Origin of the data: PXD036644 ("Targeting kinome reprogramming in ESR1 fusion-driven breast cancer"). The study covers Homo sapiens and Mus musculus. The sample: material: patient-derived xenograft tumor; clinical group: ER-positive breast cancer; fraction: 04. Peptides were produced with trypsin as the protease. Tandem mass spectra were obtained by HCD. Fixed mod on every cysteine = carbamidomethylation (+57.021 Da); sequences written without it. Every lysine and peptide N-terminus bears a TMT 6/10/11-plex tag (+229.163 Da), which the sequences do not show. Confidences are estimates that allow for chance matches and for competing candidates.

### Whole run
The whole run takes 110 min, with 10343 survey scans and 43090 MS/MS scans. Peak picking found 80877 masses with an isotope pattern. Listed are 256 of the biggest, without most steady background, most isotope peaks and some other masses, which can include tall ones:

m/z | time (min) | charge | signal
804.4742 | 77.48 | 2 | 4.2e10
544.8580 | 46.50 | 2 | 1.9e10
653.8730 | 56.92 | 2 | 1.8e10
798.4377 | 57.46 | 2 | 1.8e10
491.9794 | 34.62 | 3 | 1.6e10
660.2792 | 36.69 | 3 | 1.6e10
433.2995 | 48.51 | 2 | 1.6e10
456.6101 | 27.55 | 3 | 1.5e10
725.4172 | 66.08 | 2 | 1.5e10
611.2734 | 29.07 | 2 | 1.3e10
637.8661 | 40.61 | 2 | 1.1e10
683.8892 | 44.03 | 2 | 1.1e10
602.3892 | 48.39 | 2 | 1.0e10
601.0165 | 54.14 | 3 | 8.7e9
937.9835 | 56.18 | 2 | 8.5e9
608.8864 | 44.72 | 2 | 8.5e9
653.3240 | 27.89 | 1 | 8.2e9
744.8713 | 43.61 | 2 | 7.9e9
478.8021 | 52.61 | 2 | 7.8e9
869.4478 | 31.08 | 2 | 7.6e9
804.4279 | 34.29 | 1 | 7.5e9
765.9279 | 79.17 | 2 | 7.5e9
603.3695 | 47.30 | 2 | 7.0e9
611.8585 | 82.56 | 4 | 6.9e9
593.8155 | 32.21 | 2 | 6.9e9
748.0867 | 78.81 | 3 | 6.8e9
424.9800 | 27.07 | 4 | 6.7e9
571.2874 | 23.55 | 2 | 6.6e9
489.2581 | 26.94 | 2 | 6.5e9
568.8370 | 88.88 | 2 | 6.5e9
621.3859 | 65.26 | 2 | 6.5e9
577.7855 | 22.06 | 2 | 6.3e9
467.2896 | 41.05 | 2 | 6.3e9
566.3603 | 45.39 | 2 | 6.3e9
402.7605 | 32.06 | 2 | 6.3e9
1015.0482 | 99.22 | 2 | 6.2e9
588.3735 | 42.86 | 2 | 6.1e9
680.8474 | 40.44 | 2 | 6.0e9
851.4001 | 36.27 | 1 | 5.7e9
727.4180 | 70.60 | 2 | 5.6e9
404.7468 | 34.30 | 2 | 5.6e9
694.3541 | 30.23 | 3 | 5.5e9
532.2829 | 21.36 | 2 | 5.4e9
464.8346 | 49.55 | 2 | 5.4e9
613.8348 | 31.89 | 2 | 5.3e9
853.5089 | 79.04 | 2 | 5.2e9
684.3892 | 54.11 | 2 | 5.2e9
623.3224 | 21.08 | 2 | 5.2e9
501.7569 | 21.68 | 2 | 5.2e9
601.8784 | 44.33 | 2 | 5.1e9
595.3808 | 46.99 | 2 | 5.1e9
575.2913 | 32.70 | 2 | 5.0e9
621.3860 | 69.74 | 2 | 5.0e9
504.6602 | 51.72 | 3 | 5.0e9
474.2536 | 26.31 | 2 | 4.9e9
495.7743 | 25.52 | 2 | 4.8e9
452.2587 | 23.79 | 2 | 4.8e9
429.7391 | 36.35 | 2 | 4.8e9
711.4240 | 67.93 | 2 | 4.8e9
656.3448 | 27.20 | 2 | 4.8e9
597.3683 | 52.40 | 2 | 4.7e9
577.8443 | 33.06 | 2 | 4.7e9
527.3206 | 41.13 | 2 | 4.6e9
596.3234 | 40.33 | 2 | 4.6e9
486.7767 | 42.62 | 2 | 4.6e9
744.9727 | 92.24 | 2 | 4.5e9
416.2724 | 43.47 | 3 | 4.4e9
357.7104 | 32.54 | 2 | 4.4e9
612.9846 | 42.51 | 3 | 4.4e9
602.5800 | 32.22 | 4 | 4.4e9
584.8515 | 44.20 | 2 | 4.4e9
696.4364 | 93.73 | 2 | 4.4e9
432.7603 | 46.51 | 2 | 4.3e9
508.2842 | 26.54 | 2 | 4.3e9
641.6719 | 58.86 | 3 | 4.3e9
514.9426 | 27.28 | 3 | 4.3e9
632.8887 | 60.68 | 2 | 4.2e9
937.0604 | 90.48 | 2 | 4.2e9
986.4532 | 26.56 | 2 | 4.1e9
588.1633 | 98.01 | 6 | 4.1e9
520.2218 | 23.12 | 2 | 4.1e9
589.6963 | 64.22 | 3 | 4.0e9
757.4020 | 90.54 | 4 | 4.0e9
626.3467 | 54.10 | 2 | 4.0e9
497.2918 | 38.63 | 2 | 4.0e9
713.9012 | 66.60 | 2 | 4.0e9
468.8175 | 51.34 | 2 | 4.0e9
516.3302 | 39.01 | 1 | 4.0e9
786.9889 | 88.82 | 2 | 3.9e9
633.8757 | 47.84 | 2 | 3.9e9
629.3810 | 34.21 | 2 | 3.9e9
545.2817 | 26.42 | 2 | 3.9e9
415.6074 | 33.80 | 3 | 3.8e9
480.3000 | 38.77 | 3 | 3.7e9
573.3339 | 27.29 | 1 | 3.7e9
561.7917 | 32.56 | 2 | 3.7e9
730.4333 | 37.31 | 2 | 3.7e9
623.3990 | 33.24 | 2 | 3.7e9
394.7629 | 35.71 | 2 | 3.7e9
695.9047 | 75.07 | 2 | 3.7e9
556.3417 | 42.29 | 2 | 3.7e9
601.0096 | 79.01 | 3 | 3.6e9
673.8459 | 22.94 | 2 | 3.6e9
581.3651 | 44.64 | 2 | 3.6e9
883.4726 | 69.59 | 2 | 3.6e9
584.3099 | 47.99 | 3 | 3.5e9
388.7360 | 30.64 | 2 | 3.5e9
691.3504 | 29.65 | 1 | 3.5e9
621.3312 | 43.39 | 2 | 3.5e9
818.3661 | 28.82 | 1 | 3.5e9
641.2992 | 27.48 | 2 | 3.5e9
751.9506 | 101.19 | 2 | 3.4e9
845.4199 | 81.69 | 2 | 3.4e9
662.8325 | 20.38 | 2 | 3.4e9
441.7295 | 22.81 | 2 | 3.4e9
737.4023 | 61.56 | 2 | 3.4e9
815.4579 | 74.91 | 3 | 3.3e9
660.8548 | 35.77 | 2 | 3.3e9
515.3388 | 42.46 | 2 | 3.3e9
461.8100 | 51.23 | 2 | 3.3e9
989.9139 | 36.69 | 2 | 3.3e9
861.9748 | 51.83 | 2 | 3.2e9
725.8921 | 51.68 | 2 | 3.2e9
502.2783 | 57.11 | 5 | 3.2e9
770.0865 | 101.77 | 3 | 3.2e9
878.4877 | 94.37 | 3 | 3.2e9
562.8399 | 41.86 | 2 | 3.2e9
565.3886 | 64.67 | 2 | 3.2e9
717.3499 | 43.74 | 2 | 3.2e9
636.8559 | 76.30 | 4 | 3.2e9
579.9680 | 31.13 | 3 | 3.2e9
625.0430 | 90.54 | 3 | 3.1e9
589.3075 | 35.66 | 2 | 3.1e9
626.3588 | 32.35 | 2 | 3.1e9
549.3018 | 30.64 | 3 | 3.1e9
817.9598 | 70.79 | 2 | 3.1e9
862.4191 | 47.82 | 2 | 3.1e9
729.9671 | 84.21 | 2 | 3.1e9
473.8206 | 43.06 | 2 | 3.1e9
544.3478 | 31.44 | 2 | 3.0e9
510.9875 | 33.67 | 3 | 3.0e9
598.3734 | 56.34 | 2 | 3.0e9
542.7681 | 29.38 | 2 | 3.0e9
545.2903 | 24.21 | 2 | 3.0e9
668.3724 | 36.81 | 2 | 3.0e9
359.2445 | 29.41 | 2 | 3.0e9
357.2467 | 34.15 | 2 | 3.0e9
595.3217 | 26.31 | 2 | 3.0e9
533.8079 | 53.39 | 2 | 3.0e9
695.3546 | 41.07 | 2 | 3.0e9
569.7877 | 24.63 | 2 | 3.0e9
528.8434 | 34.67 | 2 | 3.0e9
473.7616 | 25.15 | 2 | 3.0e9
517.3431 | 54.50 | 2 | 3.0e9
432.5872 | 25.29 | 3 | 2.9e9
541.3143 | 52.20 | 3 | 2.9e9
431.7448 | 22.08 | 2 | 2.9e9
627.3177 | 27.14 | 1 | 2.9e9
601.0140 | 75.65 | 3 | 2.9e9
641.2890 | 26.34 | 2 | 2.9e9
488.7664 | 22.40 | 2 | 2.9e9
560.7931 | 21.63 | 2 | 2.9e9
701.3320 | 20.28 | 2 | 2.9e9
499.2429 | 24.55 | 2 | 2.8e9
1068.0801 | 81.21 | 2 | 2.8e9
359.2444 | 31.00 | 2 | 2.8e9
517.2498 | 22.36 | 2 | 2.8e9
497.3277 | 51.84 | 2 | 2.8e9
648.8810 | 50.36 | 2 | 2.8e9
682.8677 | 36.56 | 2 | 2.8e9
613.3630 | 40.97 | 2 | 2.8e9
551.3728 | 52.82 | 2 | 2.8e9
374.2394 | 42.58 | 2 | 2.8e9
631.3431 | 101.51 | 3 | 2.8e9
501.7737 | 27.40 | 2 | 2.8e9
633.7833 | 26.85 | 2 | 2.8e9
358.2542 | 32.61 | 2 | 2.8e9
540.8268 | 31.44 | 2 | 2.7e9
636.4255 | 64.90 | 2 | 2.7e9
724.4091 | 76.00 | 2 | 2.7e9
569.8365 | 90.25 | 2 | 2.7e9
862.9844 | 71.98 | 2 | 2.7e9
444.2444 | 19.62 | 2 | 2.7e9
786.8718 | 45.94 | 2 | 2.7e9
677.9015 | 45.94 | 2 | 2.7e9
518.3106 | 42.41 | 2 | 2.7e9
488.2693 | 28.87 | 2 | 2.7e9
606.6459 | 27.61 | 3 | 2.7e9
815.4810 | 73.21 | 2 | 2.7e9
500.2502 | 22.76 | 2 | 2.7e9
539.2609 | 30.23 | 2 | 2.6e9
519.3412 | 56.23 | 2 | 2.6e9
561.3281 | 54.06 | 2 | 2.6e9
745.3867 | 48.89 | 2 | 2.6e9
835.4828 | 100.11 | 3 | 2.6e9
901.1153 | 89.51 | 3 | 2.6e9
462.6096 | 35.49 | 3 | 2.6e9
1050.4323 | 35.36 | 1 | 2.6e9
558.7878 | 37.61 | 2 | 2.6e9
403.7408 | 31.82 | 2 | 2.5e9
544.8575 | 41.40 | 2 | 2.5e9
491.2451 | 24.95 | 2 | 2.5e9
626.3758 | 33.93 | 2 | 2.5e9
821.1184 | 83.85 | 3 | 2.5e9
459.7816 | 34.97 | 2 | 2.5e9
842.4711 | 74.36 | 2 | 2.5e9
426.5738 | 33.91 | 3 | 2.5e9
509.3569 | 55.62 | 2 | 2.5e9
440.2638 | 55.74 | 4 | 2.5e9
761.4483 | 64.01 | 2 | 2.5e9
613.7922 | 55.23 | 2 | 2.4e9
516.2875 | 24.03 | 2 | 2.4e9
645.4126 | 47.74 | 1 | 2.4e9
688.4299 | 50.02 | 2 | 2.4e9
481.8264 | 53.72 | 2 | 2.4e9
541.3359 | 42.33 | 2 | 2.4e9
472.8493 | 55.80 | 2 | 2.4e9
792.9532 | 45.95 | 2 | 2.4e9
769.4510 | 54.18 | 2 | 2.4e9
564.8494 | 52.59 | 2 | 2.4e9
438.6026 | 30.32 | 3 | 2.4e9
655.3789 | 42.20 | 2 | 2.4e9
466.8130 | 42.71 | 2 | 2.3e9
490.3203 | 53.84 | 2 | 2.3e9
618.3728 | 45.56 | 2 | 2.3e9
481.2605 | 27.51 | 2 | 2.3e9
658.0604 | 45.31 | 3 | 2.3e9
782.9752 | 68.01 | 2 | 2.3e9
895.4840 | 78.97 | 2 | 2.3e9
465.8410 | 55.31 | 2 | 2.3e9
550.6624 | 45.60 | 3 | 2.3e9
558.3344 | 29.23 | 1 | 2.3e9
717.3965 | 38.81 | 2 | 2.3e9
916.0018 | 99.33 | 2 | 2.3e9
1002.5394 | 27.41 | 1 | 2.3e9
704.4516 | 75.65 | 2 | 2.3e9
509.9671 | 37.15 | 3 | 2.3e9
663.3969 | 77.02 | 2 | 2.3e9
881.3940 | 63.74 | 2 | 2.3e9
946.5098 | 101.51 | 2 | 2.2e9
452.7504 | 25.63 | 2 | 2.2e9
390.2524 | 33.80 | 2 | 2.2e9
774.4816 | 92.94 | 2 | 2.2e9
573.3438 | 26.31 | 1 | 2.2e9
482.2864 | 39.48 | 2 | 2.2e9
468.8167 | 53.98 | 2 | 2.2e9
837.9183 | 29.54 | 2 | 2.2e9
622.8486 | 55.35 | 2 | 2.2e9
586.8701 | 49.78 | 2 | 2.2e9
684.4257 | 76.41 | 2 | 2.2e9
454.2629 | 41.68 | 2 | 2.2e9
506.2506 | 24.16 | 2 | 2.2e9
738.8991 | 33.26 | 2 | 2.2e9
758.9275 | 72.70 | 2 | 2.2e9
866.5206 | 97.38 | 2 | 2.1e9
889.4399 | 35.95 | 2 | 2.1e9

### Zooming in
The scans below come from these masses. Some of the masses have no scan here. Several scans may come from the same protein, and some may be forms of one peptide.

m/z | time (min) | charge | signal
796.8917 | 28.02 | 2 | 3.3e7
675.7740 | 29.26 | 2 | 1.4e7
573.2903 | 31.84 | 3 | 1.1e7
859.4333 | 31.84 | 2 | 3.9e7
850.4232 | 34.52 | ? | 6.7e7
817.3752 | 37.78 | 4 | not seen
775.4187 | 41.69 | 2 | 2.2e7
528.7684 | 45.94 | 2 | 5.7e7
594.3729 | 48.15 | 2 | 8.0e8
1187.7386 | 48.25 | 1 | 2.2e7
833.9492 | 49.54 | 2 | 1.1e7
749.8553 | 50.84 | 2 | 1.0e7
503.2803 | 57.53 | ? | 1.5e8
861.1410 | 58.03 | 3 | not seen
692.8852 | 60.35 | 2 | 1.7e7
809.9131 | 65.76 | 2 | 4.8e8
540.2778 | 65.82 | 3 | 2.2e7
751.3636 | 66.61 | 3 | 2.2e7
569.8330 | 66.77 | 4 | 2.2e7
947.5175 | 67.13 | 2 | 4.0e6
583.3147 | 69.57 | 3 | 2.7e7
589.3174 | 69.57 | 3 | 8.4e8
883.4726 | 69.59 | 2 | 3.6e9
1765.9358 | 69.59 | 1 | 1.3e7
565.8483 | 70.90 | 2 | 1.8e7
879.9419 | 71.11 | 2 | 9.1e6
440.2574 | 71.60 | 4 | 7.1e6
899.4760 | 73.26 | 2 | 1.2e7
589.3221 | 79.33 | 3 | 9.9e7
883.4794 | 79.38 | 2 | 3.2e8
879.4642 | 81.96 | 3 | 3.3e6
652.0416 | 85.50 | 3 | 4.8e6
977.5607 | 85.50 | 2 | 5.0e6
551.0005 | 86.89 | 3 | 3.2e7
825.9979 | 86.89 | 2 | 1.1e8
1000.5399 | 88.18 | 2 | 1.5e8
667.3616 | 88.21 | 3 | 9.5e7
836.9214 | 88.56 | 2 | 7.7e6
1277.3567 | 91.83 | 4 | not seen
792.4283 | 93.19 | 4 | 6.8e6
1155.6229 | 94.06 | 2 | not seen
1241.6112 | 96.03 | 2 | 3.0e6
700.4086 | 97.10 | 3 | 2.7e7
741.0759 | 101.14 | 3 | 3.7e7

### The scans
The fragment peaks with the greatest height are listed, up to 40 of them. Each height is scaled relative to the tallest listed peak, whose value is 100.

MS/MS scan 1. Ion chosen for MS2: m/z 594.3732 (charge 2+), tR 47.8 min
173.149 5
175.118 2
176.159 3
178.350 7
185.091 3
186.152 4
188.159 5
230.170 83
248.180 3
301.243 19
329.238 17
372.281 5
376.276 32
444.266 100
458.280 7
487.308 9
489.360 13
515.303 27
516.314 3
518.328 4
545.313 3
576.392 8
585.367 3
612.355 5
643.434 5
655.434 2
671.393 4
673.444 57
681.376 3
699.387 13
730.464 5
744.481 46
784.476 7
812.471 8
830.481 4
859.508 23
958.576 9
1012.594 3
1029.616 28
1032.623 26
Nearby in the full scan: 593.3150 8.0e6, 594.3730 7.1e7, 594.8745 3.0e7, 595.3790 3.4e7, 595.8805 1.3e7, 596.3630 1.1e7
Hits:
* VDAPSLK - 99%
Interpreted peaks: 444.266 (b2), 230.170 (whole tag), 673.444 (y4), 744.481 (y5), 376.276 (y1), 515.303 (b3), 859.508 (y6), 301.243 (a1), 329.238 (b1), 699.387 (b5), 489.360 (y2), 487.308 (a3), 576.392 (y3), 812.471 (b6), 784.476 (a6), 612.355 (b4), 671.393 (a5), 585.367 (prec-H2O^2), 185.091 (int. PS), 681.376 (b5-H2O), 655.434 (y4-H2O)

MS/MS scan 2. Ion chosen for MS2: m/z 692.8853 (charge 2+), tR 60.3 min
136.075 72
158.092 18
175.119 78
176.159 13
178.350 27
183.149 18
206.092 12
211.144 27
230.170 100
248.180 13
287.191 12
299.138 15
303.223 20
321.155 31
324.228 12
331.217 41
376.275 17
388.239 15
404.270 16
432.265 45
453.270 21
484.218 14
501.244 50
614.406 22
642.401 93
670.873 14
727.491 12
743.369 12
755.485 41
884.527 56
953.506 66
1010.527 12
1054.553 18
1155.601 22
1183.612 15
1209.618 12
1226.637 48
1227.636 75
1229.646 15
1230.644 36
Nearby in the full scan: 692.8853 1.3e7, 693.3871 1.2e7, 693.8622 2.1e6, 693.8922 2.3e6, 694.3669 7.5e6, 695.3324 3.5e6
Hits:
* TTPLIEYYR - 99%
Interpreted peaks: 230.170 (whole tag), 642.401 (b4), 175.119 (y1), 136.075 (Imm-Y), 953.506 (y7), 884.527 (b6), 501.244 (y3), 432.265 (b2), 331.217 (b1), 755.485 (b5), 321.155 (y2-NH3), 211.144 (int. PL), 614.406 (a4), 453.270 (int. PLIE), 303.223 (a1), 158.092 (y1-NH3), 1054.553 (y8), 183.149 (int. PL-CO), 404.270 (a2), 484.218 (y3-NH3), 324.228 (int. PLI), 743.369 (y5), 727.491 (a5)

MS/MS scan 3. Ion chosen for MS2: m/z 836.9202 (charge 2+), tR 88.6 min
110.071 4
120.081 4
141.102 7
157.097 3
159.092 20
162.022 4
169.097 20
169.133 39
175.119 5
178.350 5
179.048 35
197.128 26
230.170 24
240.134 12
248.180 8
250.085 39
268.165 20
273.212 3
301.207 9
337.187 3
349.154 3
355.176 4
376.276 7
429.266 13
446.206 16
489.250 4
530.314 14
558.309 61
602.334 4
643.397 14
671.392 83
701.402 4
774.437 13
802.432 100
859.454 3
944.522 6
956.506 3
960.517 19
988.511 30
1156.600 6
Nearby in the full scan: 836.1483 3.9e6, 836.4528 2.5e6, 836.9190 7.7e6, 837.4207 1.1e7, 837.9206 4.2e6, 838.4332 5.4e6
Hits:
* AQELMWPAAPVAC - 99%
Interpreted peaks: 802.432 (b5), 671.392 (b4), 558.309 (b3), 250.085 (y2), 169.133 (int. PV-CO), 179.048 (y1), 988.511 (b6), 197.128 (int. PV), 230.170 (whole tag), 268.165 (int. APV), 159.092 (Imm-W), 169.097 (int. PA), 960.517 (a6), 446.206 (y4), 530.314 (a3), 643.397 (a4), 774.437 (a5), 429.266 (b2), 240.134 (int. PAA), 301.207 (b1), 141.102 (int. PA-CO), 1156.600 (b8), 355.176 (int. WPA), 273.212 (a1), 349.154 (y3), 337.187 (int. PAAP)

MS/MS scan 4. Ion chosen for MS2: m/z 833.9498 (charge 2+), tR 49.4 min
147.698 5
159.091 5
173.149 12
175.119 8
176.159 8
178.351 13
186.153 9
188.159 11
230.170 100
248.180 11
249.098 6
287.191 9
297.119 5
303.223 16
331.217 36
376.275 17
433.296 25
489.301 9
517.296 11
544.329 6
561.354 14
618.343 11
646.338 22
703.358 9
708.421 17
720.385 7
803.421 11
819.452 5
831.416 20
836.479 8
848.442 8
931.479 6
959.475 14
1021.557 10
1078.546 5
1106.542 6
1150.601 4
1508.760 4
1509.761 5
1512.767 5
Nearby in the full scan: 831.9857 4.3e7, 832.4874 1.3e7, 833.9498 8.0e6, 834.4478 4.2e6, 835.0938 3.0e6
Hits:
* TWEGQQFQGK - 99%
Interpreted peaks: 230.170 (whole tag), 331.217 (b1), 433.296 (y2), 646.338 (b3), 831.416 (b5), 376.275 (y1), 708.421 (y4), 303.223 (a1), 561.354 (y3), 959.475 (b6), 803.421 (a5), 517.296 (b2), 618.343 (a3), 1021.557 (y7), 703.358 (b4), 489.301 (a2), 836.479 (y5), 1106.542 (b7), 931.479 (a6), 544.329 (y3-NH3), 819.452 (y5-NH3), 1078.546 (a7), 159.091 (Imm-W), 1150.601 (y8)

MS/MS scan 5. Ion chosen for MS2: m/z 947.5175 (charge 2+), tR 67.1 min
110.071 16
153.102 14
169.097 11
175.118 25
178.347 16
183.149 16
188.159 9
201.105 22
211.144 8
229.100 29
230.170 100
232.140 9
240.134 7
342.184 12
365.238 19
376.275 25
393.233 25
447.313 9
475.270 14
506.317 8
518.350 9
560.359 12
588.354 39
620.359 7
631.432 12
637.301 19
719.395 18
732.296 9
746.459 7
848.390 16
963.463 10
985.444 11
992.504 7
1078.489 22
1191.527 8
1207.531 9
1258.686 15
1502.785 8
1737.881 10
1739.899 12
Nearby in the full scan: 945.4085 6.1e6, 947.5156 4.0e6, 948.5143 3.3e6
Hits:
* YLNENQLSQLSVTR - 90%
Interpreted peaks: 230.170 (whole tag), 175.118 (y1), 393.233 (b1), 365.238 (a1), 1502.785 (b11-NH3), 506.317 (b2), 620.359 (b3)

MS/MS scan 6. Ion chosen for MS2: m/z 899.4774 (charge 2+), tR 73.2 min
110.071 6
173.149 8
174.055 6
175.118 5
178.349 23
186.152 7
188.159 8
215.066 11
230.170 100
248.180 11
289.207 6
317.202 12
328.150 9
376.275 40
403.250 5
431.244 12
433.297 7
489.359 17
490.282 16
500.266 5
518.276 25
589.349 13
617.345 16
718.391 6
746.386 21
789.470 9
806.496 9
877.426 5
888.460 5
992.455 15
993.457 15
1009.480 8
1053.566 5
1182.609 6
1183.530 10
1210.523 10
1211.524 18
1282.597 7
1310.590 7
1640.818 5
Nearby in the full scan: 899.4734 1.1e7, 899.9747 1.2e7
Hits:
* SNSVEMDW(diox)VLK - 90%
Interpreted peaks: 230.170 (whole tag), 376.275 (y1), 518.276 (b3), 746.386 (b5), 489.359 (y2), 617.345 (b4), 490.282 (a3), 993.457 (b7 isotope), 992.455 (b7), 589.349 (a4), 317.202 (b1), 431.244 (b2), 1210.523 (b8), 789.470 (y4-NH3), 806.496 (y4), 718.391 (a5), 289.207 (a1), 877.426 (b6), 500.266 (b3-H2O), 403.250 (a2)

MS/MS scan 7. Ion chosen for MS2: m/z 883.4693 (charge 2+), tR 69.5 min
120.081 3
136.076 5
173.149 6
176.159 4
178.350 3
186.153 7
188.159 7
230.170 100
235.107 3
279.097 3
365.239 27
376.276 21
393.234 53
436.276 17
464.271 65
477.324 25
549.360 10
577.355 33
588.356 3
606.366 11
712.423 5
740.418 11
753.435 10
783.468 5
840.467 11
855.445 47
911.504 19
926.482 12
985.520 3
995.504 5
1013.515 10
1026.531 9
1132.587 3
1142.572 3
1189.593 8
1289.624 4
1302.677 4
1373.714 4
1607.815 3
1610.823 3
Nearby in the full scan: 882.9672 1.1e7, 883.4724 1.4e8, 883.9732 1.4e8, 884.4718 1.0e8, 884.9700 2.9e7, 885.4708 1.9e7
Hits:
* YALYDASFETK - 99%
Interpreted peaks: 230.170 (whole tag), 464.271 (b2), 393.234 (b1), 855.445 (b5), 577.355 (b3), 365.239 (a1), 477.324 (y2), 376.276 (y1), 911.504 (y6), 436.276 (a2), 926.482 (b6), 840.467 (y5), 740.418 (b4), 606.366 (y3), 549.360 (a3), 1013.515 (b7), 753.435 (y4), 1026.531 (y7), 1189.593 (y8), 712.423 (a4), 136.076 (Imm-Y), 995.504 (b7-H2O), 1373.714 (y10), 1289.624 (b9), 1302.677 (y9), 279.097 (int. YD), 588.356 (y3-H2O), 985.520 (a7), 235.107 (int. SF), 120.081 (Imm-F), 1142.572 (b8-H2O)

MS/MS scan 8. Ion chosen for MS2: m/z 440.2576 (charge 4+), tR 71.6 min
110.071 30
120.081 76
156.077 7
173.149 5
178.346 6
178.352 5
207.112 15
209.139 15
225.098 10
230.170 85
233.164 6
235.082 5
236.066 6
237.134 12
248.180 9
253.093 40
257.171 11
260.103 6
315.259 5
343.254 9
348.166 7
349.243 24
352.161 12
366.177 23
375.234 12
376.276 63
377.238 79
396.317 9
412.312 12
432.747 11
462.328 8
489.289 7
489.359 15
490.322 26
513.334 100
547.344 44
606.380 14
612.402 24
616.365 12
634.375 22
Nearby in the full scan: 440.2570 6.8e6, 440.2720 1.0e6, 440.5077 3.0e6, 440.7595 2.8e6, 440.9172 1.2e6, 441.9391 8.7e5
Hits:
* FLGSFIDHVHK - 99%
Interpreted peaks: 513.334 (y2), 230.170 (whole tag), 377.238 (b1), 120.081 (Imm-F), 376.276 (y1), 547.344 (b3), 253.093 (int. DH), 110.071 (Imm-H), 490.322 (b2), 349.243 (a1), 612.402 (y3), 366.177 (int. IDH), 634.375 (b4), 209.139 (int. HV-CO), 606.380 (a4), 352.161 (int. DHV), 616.365 (b4-H2O), 375.234 (y4^2), 237.134 (int. HV), 257.171 (y2^2), 432.747 (y5^2), 225.098 (int. DH-CO), 462.328 (a2), 489.289 (y6^2)

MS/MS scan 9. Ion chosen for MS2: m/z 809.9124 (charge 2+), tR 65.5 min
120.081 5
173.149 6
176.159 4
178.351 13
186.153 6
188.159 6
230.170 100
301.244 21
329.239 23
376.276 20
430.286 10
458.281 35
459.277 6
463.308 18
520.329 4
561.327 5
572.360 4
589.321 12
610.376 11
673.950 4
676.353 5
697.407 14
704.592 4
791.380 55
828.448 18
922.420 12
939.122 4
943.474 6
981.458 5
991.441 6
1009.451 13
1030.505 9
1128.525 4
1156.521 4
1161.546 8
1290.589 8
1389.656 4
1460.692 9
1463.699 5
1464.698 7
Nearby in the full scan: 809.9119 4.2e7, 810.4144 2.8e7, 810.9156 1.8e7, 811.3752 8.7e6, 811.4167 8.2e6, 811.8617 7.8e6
Hits:
* VEMSDMSFSK - 99%
Interpreted peaks: 230.170 (whole tag), 791.380 (b5), 458.281 (b2), 329.239 (b1), 301.244 (a1), 376.276 (y1), 463.308 (y2), 828.448 (y5), 697.407 (y4), 1009.451 (b7), 922.420 (b6), 589.321 (b3), 610.376 (y3), 430.286 (a2), 1030.505 (y7), 1290.589 (y9), 1161.546 (y8), 991.441 (b7-H2O), 943.474 (y6), 676.353 (b4), 981.458 (a7), 561.327 (a3), 120.081 (Imm-F), 1156.521 (b8), 1128.525 (a8)

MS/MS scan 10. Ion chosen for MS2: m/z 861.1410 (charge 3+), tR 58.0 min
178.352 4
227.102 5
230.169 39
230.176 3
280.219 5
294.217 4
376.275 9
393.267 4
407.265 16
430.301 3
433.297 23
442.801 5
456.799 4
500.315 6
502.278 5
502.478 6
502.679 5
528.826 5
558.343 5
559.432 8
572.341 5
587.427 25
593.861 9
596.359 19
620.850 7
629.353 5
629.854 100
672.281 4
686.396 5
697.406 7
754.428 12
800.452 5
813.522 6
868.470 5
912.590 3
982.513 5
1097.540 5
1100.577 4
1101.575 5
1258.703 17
Hits:
* KPEVSGSDILDNNGTYGK - 99%
Interpreted peaks: 629.854 (b8^2), 230.169 (whole tag), 587.427 (b1), 433.297 (y2), 596.359 (y3), 1258.703 (b8), 407.265 (b3^2), 754.428 (y5), 376.275 (y1), 559.432 (a1), 697.406 (y4), 620.850 (b8-H2O^2), 813.522 (b3), 500.315 (b5^2), 800.452 (b11^2), 686.396 (b9^2), 1097.540 (y8), 227.102 (int. PE), 982.513 (y7), 572.341 (b7^2), 868.470 (y6), 528.826 (b6^2), 456.799 (b4^2), 294.217 (b1^2), 912.590 (b4)

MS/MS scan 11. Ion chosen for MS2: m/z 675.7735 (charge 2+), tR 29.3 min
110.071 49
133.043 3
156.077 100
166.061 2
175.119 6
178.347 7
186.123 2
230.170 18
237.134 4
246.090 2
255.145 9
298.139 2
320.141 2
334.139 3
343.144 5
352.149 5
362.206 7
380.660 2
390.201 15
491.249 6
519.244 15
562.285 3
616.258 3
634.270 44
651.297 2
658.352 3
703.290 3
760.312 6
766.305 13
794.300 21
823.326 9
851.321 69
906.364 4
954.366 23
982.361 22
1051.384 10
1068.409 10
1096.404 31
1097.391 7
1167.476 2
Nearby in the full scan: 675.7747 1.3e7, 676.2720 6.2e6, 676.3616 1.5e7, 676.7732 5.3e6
Hits:
* CEDCGMNVH - 99%
Interpreted peaks: 156.077 (y1), 851.321 (b5), 110.071 (Imm-H), 634.270 (b3), 1096.404 (b7), 954.366 (a6), 982.361 (b6), 794.300 (b4), 230.170 (whole tag), 519.244 (b2), 390.201 (b1), 766.305 (a4), 1068.409 (a7), 823.326 (a5), 255.145 (y2), 362.206 (a1), 491.249 (a2), 237.134 (y2-H2O), 133.043 (Imm-C(cam)), 616.258 (b3-H2O), 246.090 (int. MN)

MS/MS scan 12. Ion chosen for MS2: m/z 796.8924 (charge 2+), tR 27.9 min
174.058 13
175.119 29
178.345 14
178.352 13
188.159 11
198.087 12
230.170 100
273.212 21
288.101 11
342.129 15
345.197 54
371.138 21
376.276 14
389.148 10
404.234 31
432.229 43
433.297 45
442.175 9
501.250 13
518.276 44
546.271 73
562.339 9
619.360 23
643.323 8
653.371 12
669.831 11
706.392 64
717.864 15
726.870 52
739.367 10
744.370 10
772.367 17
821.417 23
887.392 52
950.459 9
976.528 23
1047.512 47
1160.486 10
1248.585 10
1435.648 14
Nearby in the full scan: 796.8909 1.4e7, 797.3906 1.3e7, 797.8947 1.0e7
Hits:
* DSNPEDSGEGK - 99%
Interpreted peaks: 230.170 (whole tag), 546.271 (b3), 706.392 (y5), 345.197 (b1), 887.392 (b6), 1047.512 (y8), 433.297 (y2), 518.276 (a3), 432.229 (b2), 404.234 (a2), 619.360 (y4), 821.417 (y6), 772.367 (b5), 342.129 (int. PED), 376.276 (y1), 744.370 (a5), 1160.486 (b9), 1248.585 (y10), 562.339 (y3), 950.459 (y7), 643.323 (b4)

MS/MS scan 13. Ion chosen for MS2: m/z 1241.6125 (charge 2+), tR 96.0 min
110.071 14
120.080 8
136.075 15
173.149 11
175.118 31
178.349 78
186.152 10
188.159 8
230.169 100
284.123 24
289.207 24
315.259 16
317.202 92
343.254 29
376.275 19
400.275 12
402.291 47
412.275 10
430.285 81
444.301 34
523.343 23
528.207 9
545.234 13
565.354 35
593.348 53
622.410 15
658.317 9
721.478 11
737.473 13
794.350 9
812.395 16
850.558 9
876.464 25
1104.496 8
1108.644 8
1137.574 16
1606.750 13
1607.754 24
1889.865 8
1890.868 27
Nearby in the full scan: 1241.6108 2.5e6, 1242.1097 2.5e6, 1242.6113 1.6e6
Hits:
* SLYPADFNIQYEMYTIER - 90%
Interpreted peaks: 230.169 (whole tag), 317.202 (b1), 430.285 (b2), 593.348 (b3), 402.291 (a2), 565.354 (a3), 175.118 (y1), 876.464 (b6), 289.207 (a1), 1607.754 (y12 isotope), 284.123 (int. PAD), 1137.574 (b8), 812.395 (y6), 136.075 (Imm-Y), 1606.750 (y12), 545.234 (int. PADFN), 412.275 (b2-H2O), 658.317 (int. PADFNI), 1104.496 (y8), 1889.865 (y15), 120.080 (Imm-F)

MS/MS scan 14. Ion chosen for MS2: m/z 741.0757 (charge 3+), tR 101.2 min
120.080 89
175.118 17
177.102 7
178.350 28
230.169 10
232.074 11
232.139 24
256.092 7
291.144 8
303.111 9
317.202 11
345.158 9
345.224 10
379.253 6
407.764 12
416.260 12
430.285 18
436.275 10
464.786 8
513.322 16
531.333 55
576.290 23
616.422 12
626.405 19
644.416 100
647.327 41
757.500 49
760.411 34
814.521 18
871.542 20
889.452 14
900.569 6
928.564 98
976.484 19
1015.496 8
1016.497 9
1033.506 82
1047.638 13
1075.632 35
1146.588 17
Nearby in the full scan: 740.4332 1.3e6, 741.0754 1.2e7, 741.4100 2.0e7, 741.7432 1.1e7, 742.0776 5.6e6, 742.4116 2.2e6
Hits:
* SITIIGGGFLGSELACALGR - 99%
Interpreted peaks: 644.416 (b4), 928.564 (b8), 120.080 (Imm-F), 1033.506 (y10), 531.333 (b3), 757.500 (b5), 647.327 (y6), 1075.632 (b9), 760.411 (y7), 232.139 (y2), 576.290 (y5), 871.542 (b7), 976.484 (y9), 626.405 (b4-H2O), 814.521 (b6), 430.285 (b2), 1146.588 (y11), 175.118 (y1), 513.322 (b3-H2O), 889.452 (y8), 1047.638 (a9), 416.260 (y4), 616.422 (a4), 317.202 (b1), 232.074 (int. AC), 230.169 (whole tag), 345.224 (y3), 345.158 (int. LAC), 1016.497 (y10-H2O isotope), 303.111 (int. ACA), 1015.496 (y10-H2O), 900.569 (a8)

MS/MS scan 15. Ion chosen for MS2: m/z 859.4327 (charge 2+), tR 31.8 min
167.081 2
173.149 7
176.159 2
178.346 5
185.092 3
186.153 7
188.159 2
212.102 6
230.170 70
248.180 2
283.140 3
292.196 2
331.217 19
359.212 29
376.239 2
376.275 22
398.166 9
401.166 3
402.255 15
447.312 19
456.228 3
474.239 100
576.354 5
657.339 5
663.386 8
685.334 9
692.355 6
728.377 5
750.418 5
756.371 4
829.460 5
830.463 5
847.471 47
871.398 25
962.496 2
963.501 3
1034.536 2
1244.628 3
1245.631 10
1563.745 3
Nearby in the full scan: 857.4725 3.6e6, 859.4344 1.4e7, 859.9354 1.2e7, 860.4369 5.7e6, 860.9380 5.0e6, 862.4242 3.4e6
Hits:
* EDPNADPSSEAK - 99%
Interpreted peaks: 474.239 (b2), 230.170 (whole tag), 847.471 (y6), 359.212 (b1), 871.398 (b6), 376.275 (y1), 331.217 (a1), 447.312 (y2), 685.334 (b4), 398.166 (int. DPNA), 663.386 (y4), 212.102 (int. PN), 728.377 (a5), 657.339 (a4), 750.418 (y5), 576.354 (y3), 829.460 (y6-H2O), 756.371 (b5), 1244.628 (y10), 185.092 (int. PS), 456.228 (b2-H2O), 283.140 (int. PNA), 401.166 (int. PSSE), 962.496 (y7), 167.081 (int. PS-H2O)

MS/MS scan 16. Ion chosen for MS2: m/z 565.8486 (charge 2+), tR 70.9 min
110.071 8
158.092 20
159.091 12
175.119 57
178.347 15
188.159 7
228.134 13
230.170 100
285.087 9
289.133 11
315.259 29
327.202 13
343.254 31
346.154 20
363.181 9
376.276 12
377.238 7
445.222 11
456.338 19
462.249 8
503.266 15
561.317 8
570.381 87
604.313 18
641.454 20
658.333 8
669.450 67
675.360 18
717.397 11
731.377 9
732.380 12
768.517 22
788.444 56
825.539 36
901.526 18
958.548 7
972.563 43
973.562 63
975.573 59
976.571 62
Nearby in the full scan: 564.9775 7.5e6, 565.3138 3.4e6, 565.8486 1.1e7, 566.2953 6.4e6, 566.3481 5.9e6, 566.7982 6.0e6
Hits:
* ILNVVGMR - 99%
Interpreted peaks: 230.170 (whole tag), 570.381 (b3), 669.450 (b4), 175.119 (y1), 788.444 (y7), 825.539 (b6), 343.254 (b1), 315.259 (a1), 768.517 (b5), 346.154 (y3-NH3), 641.454 (a4), 158.092 (y1-NH3), 456.338 (b2), 675.360 (y6), 228.134 (int. LN), 327.202 (int. LNV), 289.133 (y2-NH3), 445.222 (y4-NH3), 363.181 (y3), 658.333 (y6-NH3), 462.249 (y4), 561.317 (y5)

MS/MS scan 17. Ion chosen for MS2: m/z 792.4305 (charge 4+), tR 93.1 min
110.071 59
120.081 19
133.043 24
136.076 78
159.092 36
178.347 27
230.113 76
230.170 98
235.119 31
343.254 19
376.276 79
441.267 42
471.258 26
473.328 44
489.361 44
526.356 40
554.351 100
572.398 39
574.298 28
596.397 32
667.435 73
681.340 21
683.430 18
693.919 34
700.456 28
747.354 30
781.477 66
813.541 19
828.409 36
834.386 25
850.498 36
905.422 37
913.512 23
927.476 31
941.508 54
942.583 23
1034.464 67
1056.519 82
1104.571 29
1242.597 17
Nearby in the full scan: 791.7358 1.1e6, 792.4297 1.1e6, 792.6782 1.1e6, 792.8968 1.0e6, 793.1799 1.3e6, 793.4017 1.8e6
Hits:
* PNILNCYVTQFHPPHIEIQM(ox)LK - 60%
* PNILNCYVTQFHP(ox)PHIEIQMLK - 10%
* PNILNCYVTQFHPP(ox)HIEIQMLK - 10%
* PNILNCYVTQFH(ox)PPHIEIQMLK - 5%
* none of these - 15%
Interpreted peaks (best match): 554.351 (b3), 230.170 (whole tag), 376.276 (y1), 136.076 (Imm-Y), 230.113 (int. TQ), 667.435 (b4), 781.477 (b5), 110.071 (Imm-H), 941.508 (b6), 489.361 (y2), 441.267 (b2), 526.356 (a3), 572.398 (y3-CH4SO), 235.119 (int. HP), 1104.571 (b7), 700.456 (y4-CH4SO), 574.298 (int. PPHIE), 133.043 (Imm-C(cam)), 913.512 (a6), 942.583 (y6-CH4SO), 813.541 (y5-CH4SO), 120.081 (Imm-F)

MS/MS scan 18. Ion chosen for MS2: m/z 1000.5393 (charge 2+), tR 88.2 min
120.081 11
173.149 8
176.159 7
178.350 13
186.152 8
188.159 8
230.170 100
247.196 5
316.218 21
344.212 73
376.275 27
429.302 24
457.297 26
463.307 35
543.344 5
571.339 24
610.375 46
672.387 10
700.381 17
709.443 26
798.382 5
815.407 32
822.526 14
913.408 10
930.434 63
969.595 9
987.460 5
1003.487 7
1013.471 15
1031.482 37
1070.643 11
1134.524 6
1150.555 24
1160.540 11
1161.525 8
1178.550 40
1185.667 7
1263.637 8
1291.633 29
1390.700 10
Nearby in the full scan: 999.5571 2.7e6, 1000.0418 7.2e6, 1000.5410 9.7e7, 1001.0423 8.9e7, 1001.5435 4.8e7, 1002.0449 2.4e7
Hits:
* NLNEDDTFLVFSK - 99%
Interpreted peaks: 230.170 (whole tag), 344.212 (b1), 930.434 (b6), 610.375 (y3), 1178.550 (b8), 1031.482 (b7), 463.307 (y2), 815.407 (b5), 1291.633 (b9), 376.275 (y1), 709.443 (y4), 457.297 (b2), 429.302 (a2), 571.339 (b3), 1150.555 (a8), 316.218 (a1), 700.381 (b4), 1013.471 (b7-H2O), 822.526 (y5), 1160.540 (b8-H2O), 1070.643 (y7), 120.081 (Imm-F), 672.387 (a4), 913.408 (b6-NH3), 1390.700 (b10), 969.595 (y6), 1263.637 (a9), 1161.525 (b8-NH3), 1003.487 (a7), 1185.667 (y8), 798.382 (b5-NH3), 543.344 (a3)

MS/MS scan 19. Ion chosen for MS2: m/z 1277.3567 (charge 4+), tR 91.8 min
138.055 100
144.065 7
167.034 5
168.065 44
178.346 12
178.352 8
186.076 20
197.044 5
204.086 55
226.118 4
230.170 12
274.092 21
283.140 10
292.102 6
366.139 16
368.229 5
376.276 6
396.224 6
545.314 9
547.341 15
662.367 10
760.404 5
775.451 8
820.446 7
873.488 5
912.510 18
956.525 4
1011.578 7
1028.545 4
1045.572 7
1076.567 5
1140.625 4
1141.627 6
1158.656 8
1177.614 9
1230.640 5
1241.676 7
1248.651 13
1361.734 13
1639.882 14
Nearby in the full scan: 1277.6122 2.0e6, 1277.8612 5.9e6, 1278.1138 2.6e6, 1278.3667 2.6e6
Hits: unknown

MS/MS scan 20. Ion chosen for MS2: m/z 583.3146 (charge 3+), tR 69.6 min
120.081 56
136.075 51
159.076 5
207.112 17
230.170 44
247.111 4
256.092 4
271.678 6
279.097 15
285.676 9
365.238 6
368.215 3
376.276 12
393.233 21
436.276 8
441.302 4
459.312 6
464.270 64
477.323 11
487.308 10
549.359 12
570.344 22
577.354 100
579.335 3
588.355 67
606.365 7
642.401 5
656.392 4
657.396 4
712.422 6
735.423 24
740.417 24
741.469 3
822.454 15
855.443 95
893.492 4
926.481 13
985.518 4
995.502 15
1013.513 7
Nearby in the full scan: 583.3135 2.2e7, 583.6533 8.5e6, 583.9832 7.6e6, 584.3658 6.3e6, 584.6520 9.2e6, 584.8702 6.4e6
Relative to scan 7, the neutral mass is about 18.00 Da lighter. Shared peaks include scan 7's b1, b2, b3, b4, b5, b6, b7 and y1. Shifted by that mass: that scan's y2 to 459.312, y3 to 588.355, y4 to 735.423, y5 to 822.454, y6 to 893.492.
Hits:
* YALYDASFET(-h2o)K - 75%
* YALYDASFE(-h2o)TK - 15%
Interpreted peaks (best match): 577.354 (b3), 855.443 (b5), 588.355 (y3), 464.270 (b2), 120.081 (Imm-F), 136.075 (Imm-Y), 230.170 (whole tag), 740.417 (b4), 735.423 (y4), 570.344 (y3-H2O), 393.233 (b1), 279.097 (int. YD), 822.454 (y5), 995.502 (b7-H2O), 926.481 (b6), 376.276 (y1), 549.359 (a3), 285.676 (y3-H2O^2), 436.276 (a2), 1013.513 (b7), 459.312 (y2), 712.422 (a4), 365.238 (a1), 159.076 (int. AS), 893.492 (y6), 985.518 (a7), 441.302 (y2-H2O), 368.215 (y4^2)

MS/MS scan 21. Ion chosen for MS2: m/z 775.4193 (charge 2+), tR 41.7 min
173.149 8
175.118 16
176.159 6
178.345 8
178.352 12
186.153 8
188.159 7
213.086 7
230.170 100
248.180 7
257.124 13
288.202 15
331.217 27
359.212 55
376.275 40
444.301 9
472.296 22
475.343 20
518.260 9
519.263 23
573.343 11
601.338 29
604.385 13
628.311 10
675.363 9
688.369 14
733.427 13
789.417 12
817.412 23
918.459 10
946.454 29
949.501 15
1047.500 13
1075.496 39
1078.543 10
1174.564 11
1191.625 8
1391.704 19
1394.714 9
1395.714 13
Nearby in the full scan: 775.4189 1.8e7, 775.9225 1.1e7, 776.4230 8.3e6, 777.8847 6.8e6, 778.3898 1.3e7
Hits:
* ELESEEEVK - 99%
Interpreted peaks: 230.170 (whole tag), 359.212 (b1), 376.275 (y1), 1075.496 (b7), 601.338 (b3), 946.454 (b6), 331.217 (a1), 817.412 (b5), 472.296 (b2), 475.343 (y2), 949.501 (y6), 688.369 (b4), 733.427 (y4), 1047.500 (a7), 604.385 (y3), 789.417 (a5), 1174.564 (b8), 573.343 (a3), 1078.543 (y7), 918.459 (a6), 444.301 (a2), 1191.625 (y8)

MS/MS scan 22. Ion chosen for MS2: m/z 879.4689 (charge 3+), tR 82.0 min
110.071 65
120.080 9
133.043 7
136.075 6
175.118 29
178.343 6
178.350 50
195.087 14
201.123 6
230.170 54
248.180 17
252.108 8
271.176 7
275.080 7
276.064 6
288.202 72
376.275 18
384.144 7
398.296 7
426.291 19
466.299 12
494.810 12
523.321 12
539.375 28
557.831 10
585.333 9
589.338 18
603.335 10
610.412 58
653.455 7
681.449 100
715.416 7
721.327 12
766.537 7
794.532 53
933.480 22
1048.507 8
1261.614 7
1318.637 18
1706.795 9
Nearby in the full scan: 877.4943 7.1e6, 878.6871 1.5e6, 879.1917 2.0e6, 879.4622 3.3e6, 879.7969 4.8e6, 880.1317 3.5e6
Hits:
* PVIAAIHGGCIGGGVDLVSACDIR - 99%
Interpreted peaks: 681.449 (b5), 288.202 (y2), 110.071 (Imm-H), 610.412 (b4), 230.170 (whole tag), 794.532 (b6), 175.118 (y1), 539.375 (b3), 933.480 (y8), 426.291 (b2), 1318.637 (y13), 195.087 (int. HG), 523.321 (b9^2), 466.299 (b7^2), 721.327 (y6), 494.810 (b8^2), 603.335 (b10^2), 252.108 (int. HGG), 1048.507 (y9), 398.296 (a2), 275.080 (int. GGC), 766.537 (a6), 271.176 (y2-NH3), 133.043 (Imm-C(cam)), 1261.614 (y12), 653.455 (a5), 276.064 (int. CD)

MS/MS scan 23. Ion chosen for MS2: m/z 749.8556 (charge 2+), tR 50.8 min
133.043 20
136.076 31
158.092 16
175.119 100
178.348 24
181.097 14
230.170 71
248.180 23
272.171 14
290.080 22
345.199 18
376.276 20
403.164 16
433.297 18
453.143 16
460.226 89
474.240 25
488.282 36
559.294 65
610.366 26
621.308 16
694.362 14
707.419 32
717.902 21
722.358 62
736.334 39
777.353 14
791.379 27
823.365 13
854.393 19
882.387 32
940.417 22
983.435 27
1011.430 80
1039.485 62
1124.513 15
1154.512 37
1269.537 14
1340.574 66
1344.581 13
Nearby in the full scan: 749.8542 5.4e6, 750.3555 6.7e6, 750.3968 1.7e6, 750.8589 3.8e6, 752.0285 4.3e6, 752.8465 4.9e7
Hits:
* DDVYCELAER - 99%
Interpreted peaks: 175.119 (y1), 460.226 (b2), 1011.430 (b6), 230.170 (whole tag), 559.294 (b3), 722.358 (b4), 1039.485 (y8), 1154.512 (y9), 488.282 (y4), 882.387 (b5), 136.076 (Imm-Y), 983.435 (a6), 290.080 (int. CE), 940.417 (y7), 133.043 (Imm-C(cam)), 854.393 (a5), 345.199 (b1), 158.092 (y1-NH3), 453.143 (int. YCE), 403.164 (int. CEL), 1124.513 (b7), 777.353 (y6), 694.362 (a4)

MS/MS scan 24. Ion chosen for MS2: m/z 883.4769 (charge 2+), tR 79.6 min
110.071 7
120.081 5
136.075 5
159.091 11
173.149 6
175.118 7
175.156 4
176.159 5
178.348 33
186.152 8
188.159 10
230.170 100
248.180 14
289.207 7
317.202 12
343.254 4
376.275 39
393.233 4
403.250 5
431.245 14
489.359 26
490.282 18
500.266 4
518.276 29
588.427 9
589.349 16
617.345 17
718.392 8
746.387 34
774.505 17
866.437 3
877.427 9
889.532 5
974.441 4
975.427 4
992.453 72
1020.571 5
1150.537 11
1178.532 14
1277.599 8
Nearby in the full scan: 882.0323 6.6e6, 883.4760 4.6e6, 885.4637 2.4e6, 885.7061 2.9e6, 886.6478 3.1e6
Relative to scan 6, the neutral mass is about 32.00 Da lighter. The peaks in common include that scan's b2, b3, b4, b5, b6, b7, y1 and y2. Moved by the same mass: scan 6's b8 to 1178.532, y4 to 774.505.
Hits:
* SNSVEMDWVLK - 99%
Interpreted peaks: 230.170 (whole tag), 992.453 (b7), 376.275 (y1), 746.387 (b5), 518.276 (b3), 489.359 (y2), 490.282 (a3), 617.345 (b4), 774.505 (y4), 589.349 (a4), 431.245 (b2), 1178.532 (b8), 317.202 (b1), 159.091 (Imm-W), 1150.537 (a8), 588.427 (y3), 877.427 (b6), 718.392 (a5), 1277.599 (b9), 289.207 (a1), 1020.571 (y6), 889.532 (y5), 403.250 (a2), 974.441 (b7-H2O), 975.427 (b7-NH3), 500.266 (b3-H2O)

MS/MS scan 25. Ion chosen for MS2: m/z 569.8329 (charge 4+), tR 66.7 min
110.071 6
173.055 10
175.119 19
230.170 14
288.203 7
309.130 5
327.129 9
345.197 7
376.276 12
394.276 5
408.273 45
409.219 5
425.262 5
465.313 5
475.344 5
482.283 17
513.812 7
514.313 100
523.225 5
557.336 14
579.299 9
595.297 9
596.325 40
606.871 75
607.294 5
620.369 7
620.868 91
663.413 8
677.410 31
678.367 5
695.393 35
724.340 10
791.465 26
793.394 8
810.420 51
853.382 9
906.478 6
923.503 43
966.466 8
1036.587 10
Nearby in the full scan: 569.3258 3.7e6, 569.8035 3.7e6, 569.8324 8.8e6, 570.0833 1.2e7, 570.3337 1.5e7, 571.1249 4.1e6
Hits:
* DIKPDNVLLDVNGHIR - 99%
Interpreted peaks: 514.313 (b5^2), 620.868 (b7^2), 810.420 (y7), 408.273 (b3^2), 923.503 (y8), 596.325 (y5), 695.393 (y6), 677.410 (b8^2), 791.465 (b10^2), 175.119 (y1), 482.283 (y4), 230.170 (whole tag), 1036.587 (y9), 579.299 (y5-NH3), 327.129 (int. PDN), 793.394 (y7-NH3), 345.197 (b1), 288.203 (y2), 110.071 (Imm-H), 906.478 (y8-NH3), 309.130 (int. NGH), 425.262 (y3), 678.367 (y6-NH3)

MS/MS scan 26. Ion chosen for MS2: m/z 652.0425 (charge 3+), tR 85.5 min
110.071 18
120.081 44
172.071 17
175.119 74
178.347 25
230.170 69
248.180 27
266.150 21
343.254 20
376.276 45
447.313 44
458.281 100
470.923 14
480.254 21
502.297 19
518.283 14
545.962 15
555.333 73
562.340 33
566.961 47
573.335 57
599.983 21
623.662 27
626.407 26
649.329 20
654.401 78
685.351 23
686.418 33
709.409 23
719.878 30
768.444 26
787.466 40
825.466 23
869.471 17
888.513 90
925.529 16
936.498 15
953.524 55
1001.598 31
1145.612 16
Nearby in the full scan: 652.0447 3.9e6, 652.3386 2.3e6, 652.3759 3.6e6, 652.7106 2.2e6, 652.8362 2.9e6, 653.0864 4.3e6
Hits:
* IDPVNGQITTIAVLDR - 99%
Interpreted peaks: 458.281 (b2), 888.513 (y8), 654.401 (b4), 175.119 (y1), 555.333 (b3), 230.170 (whole tag), 573.335 (y5), 953.524 (b7), 787.466 (y7), 686.418 (y6), 1001.598 (y9), 768.444 (b5), 626.407 (a4), 825.466 (b6), 343.254 (b1), 502.297 (y4), 172.071 (int. NG), 925.529 (a7), 936.498 (b7-NH3)

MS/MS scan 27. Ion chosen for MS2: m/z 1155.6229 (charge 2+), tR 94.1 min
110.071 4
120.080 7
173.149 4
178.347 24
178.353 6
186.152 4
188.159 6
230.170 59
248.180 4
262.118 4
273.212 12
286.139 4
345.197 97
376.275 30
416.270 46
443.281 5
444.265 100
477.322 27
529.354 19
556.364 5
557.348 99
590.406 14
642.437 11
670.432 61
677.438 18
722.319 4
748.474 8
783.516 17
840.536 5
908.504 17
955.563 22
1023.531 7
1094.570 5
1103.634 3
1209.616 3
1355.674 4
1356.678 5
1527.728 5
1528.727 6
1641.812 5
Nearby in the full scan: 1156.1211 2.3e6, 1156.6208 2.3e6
Hits:
* DVILLGDFNADCASLTK - 99%
Interpreted peaks: 444.265 (b2), 557.348 (b3), 345.197 (b1), 670.432 (b4), 230.170 (whole tag), 416.270 (a2), 376.275 (y1), 477.322 (y2), 955.563 (b7), 529.354 (a3), 677.438 (y4), 783.516 (b5), 908.504 (y6), 590.406 (y3), 642.437 (a4), 748.474 (y5), 1023.531 (y7), 120.080 (Imm-F), 1528.727 (y12 isotope), 1094.570 (y8), 840.536 (b6), 1356.678 (y10 isotope), 1527.728 (y12), 1355.674 (y10), 286.139 (int. LGD), 262.118 (int. FN)

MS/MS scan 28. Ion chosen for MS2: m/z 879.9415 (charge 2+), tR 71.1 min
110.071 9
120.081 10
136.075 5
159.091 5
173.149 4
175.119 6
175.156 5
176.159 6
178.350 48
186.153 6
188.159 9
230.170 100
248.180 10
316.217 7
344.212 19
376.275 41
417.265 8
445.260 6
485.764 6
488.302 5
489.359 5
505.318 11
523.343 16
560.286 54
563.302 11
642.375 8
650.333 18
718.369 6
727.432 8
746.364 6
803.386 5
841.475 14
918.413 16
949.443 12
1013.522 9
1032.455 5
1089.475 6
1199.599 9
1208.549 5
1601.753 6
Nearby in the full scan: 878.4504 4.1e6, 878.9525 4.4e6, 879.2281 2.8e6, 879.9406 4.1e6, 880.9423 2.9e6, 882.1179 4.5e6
Hits:
* NTDWGDNGFFK - 99%
Interpreted peaks: 230.170 (whole tag), 560.286 (b3), 376.275 (y1), 344.212 (b1), 523.343 (y2), 918.413 (b6), 841.475 (y5), 120.081 (Imm-F), 1199.599 (y8), 1013.522 (y7), 417.265 (a2), 727.432 (y4), 316.217 (a1), 746.364 (b4), 445.260 (b2), 1089.475 (b8), 718.369 (a4), 159.091 (Imm-W), 803.386 (b5), 1032.455 (b7)

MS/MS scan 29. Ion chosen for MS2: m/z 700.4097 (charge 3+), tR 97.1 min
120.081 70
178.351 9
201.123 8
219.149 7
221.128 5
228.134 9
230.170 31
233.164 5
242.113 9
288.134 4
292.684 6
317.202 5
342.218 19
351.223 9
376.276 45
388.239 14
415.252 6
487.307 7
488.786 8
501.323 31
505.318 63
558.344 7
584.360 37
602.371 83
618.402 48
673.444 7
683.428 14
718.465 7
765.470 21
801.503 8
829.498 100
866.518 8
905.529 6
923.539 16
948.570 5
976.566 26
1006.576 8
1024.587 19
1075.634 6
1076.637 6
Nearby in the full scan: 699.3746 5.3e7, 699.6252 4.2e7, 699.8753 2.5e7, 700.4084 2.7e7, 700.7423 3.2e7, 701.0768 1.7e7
Hits:
* SALTVQFVTGTFIEK - 99%
Interpreted peaks: 829.498 (b6), 602.371 (b4), 120.081 (Imm-F), 505.318 (y2), 618.402 (y3), 376.276 (y1), 584.360 (b4-H2O), 501.323 (b3), 230.170 (whole tag), 976.566 (b7), 765.470 (y4), 1024.587 (y7), 923.539 (y6), 388.239 (b2), 683.428 (b5-H2O), 228.134 (int. VQ), 866.518 (y5), 801.503 (a6), 201.123 (int. TV), 1006.576 (y7-H2O), 487.307 (y2-H2O), 1076.637 (b8 isotope), 1075.634 (b8), 905.529 (y6-H2O), 948.570 (a7), 317.202 (b1)

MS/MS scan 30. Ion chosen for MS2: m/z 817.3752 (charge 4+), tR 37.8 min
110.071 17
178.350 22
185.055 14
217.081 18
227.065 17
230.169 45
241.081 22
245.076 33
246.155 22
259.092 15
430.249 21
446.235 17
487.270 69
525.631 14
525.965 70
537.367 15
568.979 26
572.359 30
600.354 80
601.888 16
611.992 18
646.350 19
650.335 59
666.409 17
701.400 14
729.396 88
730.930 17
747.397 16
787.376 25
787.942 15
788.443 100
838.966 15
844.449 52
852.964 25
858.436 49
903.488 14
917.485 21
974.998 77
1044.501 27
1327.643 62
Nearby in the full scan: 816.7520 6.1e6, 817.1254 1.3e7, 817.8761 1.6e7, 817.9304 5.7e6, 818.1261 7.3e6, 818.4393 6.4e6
Hits:
* AEGLEEADTGASGCHSHPEEQPTSISPSR with an M+1 precursor - 90%
Interpreted peaks: 729.396 (b5), 600.354 (b4), 487.270 (b3), 1327.643 (y12), 844.449 (y8), 858.436 (b6), 230.169 (whole tag), 572.359 (a4), 1044.501 (b8), 430.249 (b2), 646.350 (y6), 446.235 (y4), 110.071 (Imm-H), 747.397 (y7), 701.400 (a5)

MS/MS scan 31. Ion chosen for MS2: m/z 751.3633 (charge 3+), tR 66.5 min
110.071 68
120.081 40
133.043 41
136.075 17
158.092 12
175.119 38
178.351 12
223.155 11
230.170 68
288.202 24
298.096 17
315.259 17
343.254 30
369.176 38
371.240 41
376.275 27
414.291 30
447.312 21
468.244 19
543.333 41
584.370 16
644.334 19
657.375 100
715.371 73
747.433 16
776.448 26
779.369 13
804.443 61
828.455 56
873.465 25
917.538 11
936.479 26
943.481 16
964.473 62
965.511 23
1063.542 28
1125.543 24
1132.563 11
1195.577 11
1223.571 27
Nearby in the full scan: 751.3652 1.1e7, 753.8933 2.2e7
Hits:
* LAENFCVCHLATGDM(ox)LR - 99%
Interpreted peaks: 657.375 (b4), 715.371 (y7-CH4SO), 230.170 (whole tag), 110.071 (Imm-H), 964.473 (b6), 804.443 (b5), 828.455 (y8-CH4SO), 371.240 (y3-CH4SO), 543.333 (b3), 133.043 (Imm-C(cam)), 120.081 (Imm-F), 175.119 (y1), 414.291 (b2), 343.254 (b1), 1063.542 (b7), 1223.571 (b8), 936.479 (a6), 776.448 (a5), 288.202 (y2), 1125.543 (y10-CH4SO), 965.511 (y9-CH4SO), 644.334 (y6-CH4SO), 298.096 (int. CH), 315.259 (a1), 779.369 (y7), 158.092 (y1-NH3), 1195.577 (a8)

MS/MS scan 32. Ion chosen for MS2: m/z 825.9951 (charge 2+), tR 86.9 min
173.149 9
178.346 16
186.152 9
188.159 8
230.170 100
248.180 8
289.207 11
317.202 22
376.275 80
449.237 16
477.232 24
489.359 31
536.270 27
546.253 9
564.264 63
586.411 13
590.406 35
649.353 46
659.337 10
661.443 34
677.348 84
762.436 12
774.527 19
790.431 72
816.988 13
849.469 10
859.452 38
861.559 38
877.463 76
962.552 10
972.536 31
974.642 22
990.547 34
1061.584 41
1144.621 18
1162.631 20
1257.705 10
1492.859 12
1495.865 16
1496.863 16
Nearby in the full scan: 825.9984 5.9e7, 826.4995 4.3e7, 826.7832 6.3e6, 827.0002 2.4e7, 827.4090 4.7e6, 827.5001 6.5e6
Hits:
* SCSLLSLATIK - 99%
Interpreted peaks: 230.170 (whole tag), 677.348 (b4), 376.275 (y1), 877.463 (b6), 790.431 (b5), 564.264 (b3), 649.353 (a4), 1061.584 (b8), 859.452 (b6-H2O), 861.559 (y6), 590.406 (y3), 661.443 (y4), 990.547 (b7), 489.359 (y2), 972.536 (b7-H2O), 536.270 (a3), 477.232 (b2), 317.202 (b1), 974.642 (y7), 1162.631 (b9), 774.527 (y5), 1144.621 (b9-H2O), 449.237 (a2), 816.988 (prec-H2O^2), 762.436 (a5), 289.207 (a1), 962.552 (a7), 1257.705 (b10-H2O), 659.337 (b4-H2O), 849.469 (a6), 546.253 (b3-H2O)

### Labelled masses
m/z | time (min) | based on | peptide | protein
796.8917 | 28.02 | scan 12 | DSNPEDSGEGK | ANKMY2
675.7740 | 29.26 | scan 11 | CEDCGMNVH | Prkcd
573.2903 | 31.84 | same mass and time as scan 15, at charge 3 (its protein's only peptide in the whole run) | EDPNADPSSEAK | MLPH (rests on one peptide)
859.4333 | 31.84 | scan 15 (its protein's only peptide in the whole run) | EDPNADPSSEAK | MLPH (rests on one peptide)
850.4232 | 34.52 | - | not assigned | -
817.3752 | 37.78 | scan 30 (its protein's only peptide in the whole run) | AEGLEEADTGASGCHSHPEEQPTSISPSR with an M+1 precursor | MLPH (rests on one peptide)
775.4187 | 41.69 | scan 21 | ELESEEEVK | HNRNPH2
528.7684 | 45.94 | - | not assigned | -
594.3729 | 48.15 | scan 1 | VDAPSLK | Dcn
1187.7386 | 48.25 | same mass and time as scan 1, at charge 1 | VDAPSLK | Dcn
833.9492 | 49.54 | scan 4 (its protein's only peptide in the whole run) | TWEGQQFQGK | NUTF2 (rests on one peptide)
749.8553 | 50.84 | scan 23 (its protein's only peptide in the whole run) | DDVYCELAER | CCDC80 (rests on one peptide)
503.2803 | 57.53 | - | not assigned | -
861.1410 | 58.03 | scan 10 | KPEVSGSDILDNNGTYGK | Prkcd
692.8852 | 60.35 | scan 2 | TTPLIEYYR | AK2
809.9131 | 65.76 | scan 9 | VEMSDMSFSK | B2m
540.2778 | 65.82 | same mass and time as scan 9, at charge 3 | VEMSDMSFSK | B2m
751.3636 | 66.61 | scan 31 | LAENFCVCHLATGDM(ox)LR | AK2
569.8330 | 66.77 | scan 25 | DIKPDNVLLDVNGHIR | CDC42BPB
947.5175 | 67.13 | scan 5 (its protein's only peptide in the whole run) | YLNENQLSQLSVTR | STIL (rests on one peptide)
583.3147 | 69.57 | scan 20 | YALYDASFET(-h2o)K (site uncertain) | DSTN
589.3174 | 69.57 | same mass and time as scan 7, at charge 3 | YALYDASFETK | DSTN
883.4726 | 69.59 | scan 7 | YALYDASFETK | DSTN
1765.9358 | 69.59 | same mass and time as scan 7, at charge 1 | YALYDASFETK | DSTN
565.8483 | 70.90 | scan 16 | ILNVVGMR | INTS10
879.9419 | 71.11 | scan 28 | NTDWGDNGFFK | CTSB
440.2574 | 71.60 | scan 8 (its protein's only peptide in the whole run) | FLGSFIDHVHK | TMEM67 (rests on one peptide)
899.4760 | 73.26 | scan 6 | SNSVEMDW(diox)VLK | HNRNPH2
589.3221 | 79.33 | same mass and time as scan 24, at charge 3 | SNSVEMDWVLK | HNRNPH2
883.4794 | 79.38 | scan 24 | SNSVEMDWVLK | HNRNPH2
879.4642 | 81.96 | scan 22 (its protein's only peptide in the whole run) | PVIAAIHGGCIGGGVDLVSACDIR | Ech1 (rests on one peptide)
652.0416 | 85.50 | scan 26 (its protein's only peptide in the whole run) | IDPVNGQITTIAVLDR | CDH2 (rests on one peptide)
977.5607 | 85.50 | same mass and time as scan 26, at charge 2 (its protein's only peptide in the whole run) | IDPVNGQITTIAVLDR | CDH2 (rests on one peptide)
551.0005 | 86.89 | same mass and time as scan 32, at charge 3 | SCSLLSLATIK | LRSAM1
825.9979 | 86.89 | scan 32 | SCSLLSLATIK | LRSAM1
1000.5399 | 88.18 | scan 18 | NLNEDDTFLVFSK | NLN
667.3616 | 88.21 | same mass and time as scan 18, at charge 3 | NLNEDDTFLVFSK | NLN
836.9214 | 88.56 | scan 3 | AQELMWPAAPVAC | CDC42BPB
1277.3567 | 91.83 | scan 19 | not assigned | -
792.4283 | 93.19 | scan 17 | PNILNCYVTQFHPPHIEIQM(ox)LK (site uncertain) | B2m
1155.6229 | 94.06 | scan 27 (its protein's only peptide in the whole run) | DVILLGDFNADCASLTK | DNASE1L1 (rests on one peptide)
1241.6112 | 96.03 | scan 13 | SLYPADFNIQYEMYTIER | INTS10
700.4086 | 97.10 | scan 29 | SALTVQFVTGTFIEK | Rap2a (or a close relative)
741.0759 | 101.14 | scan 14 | SITIIGGGFLGSELACALGR | AIFM1

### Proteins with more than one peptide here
- Scans 2 and 31: 2 peptides of Adenylate kinase 2, mitochondrial (AK2, P54819, Homo sapiens). These scans cover residues 35-51 and 194-202 of its 239 residues.
- Scans 3 and 25: 2 peptides of Serine/threonine-protein kinase MRCK beta (CDC42BPB, Q9Y5S2, Homo sapiens). These scans cover residues 200-215 and 1457-1469 of its 1711 residues.
- Scans 6, 21 and 24: 2 peptides of Heterogeneous nuclear ribonucleoprotein H2 (HNRNPH2, P55795, Homo sapiens). These scans cover residues 60-68 and 88-98 of its 449 residues.
- Scans 9 and 17: 2 peptides of Beta-2-microglobulin (B2m, P01887, Mus musculus). These scans cover residues 40-61 and 69-78 of its 119 residues.
- Scans 10 and 11: 2 peptides of Protein kinase C delta type (Prkcd, P28867, Mus musculus). These scans cover residues 261-269 and 317-334 of its 674 residues.
- Scans 13 and 16: 2 peptides of Integrator complex subunit 10 (INTS10, Q9NVR2, Homo sapiens). These scans cover residues 34-51 and 262-269 of its 710 residues.
- Scans 15 and 30: 2 peptides of Melanophilin (MLPH, Q9BV36, Homo sapiens). These scans cover residues 241-269 and 528-539 of its 600 residues.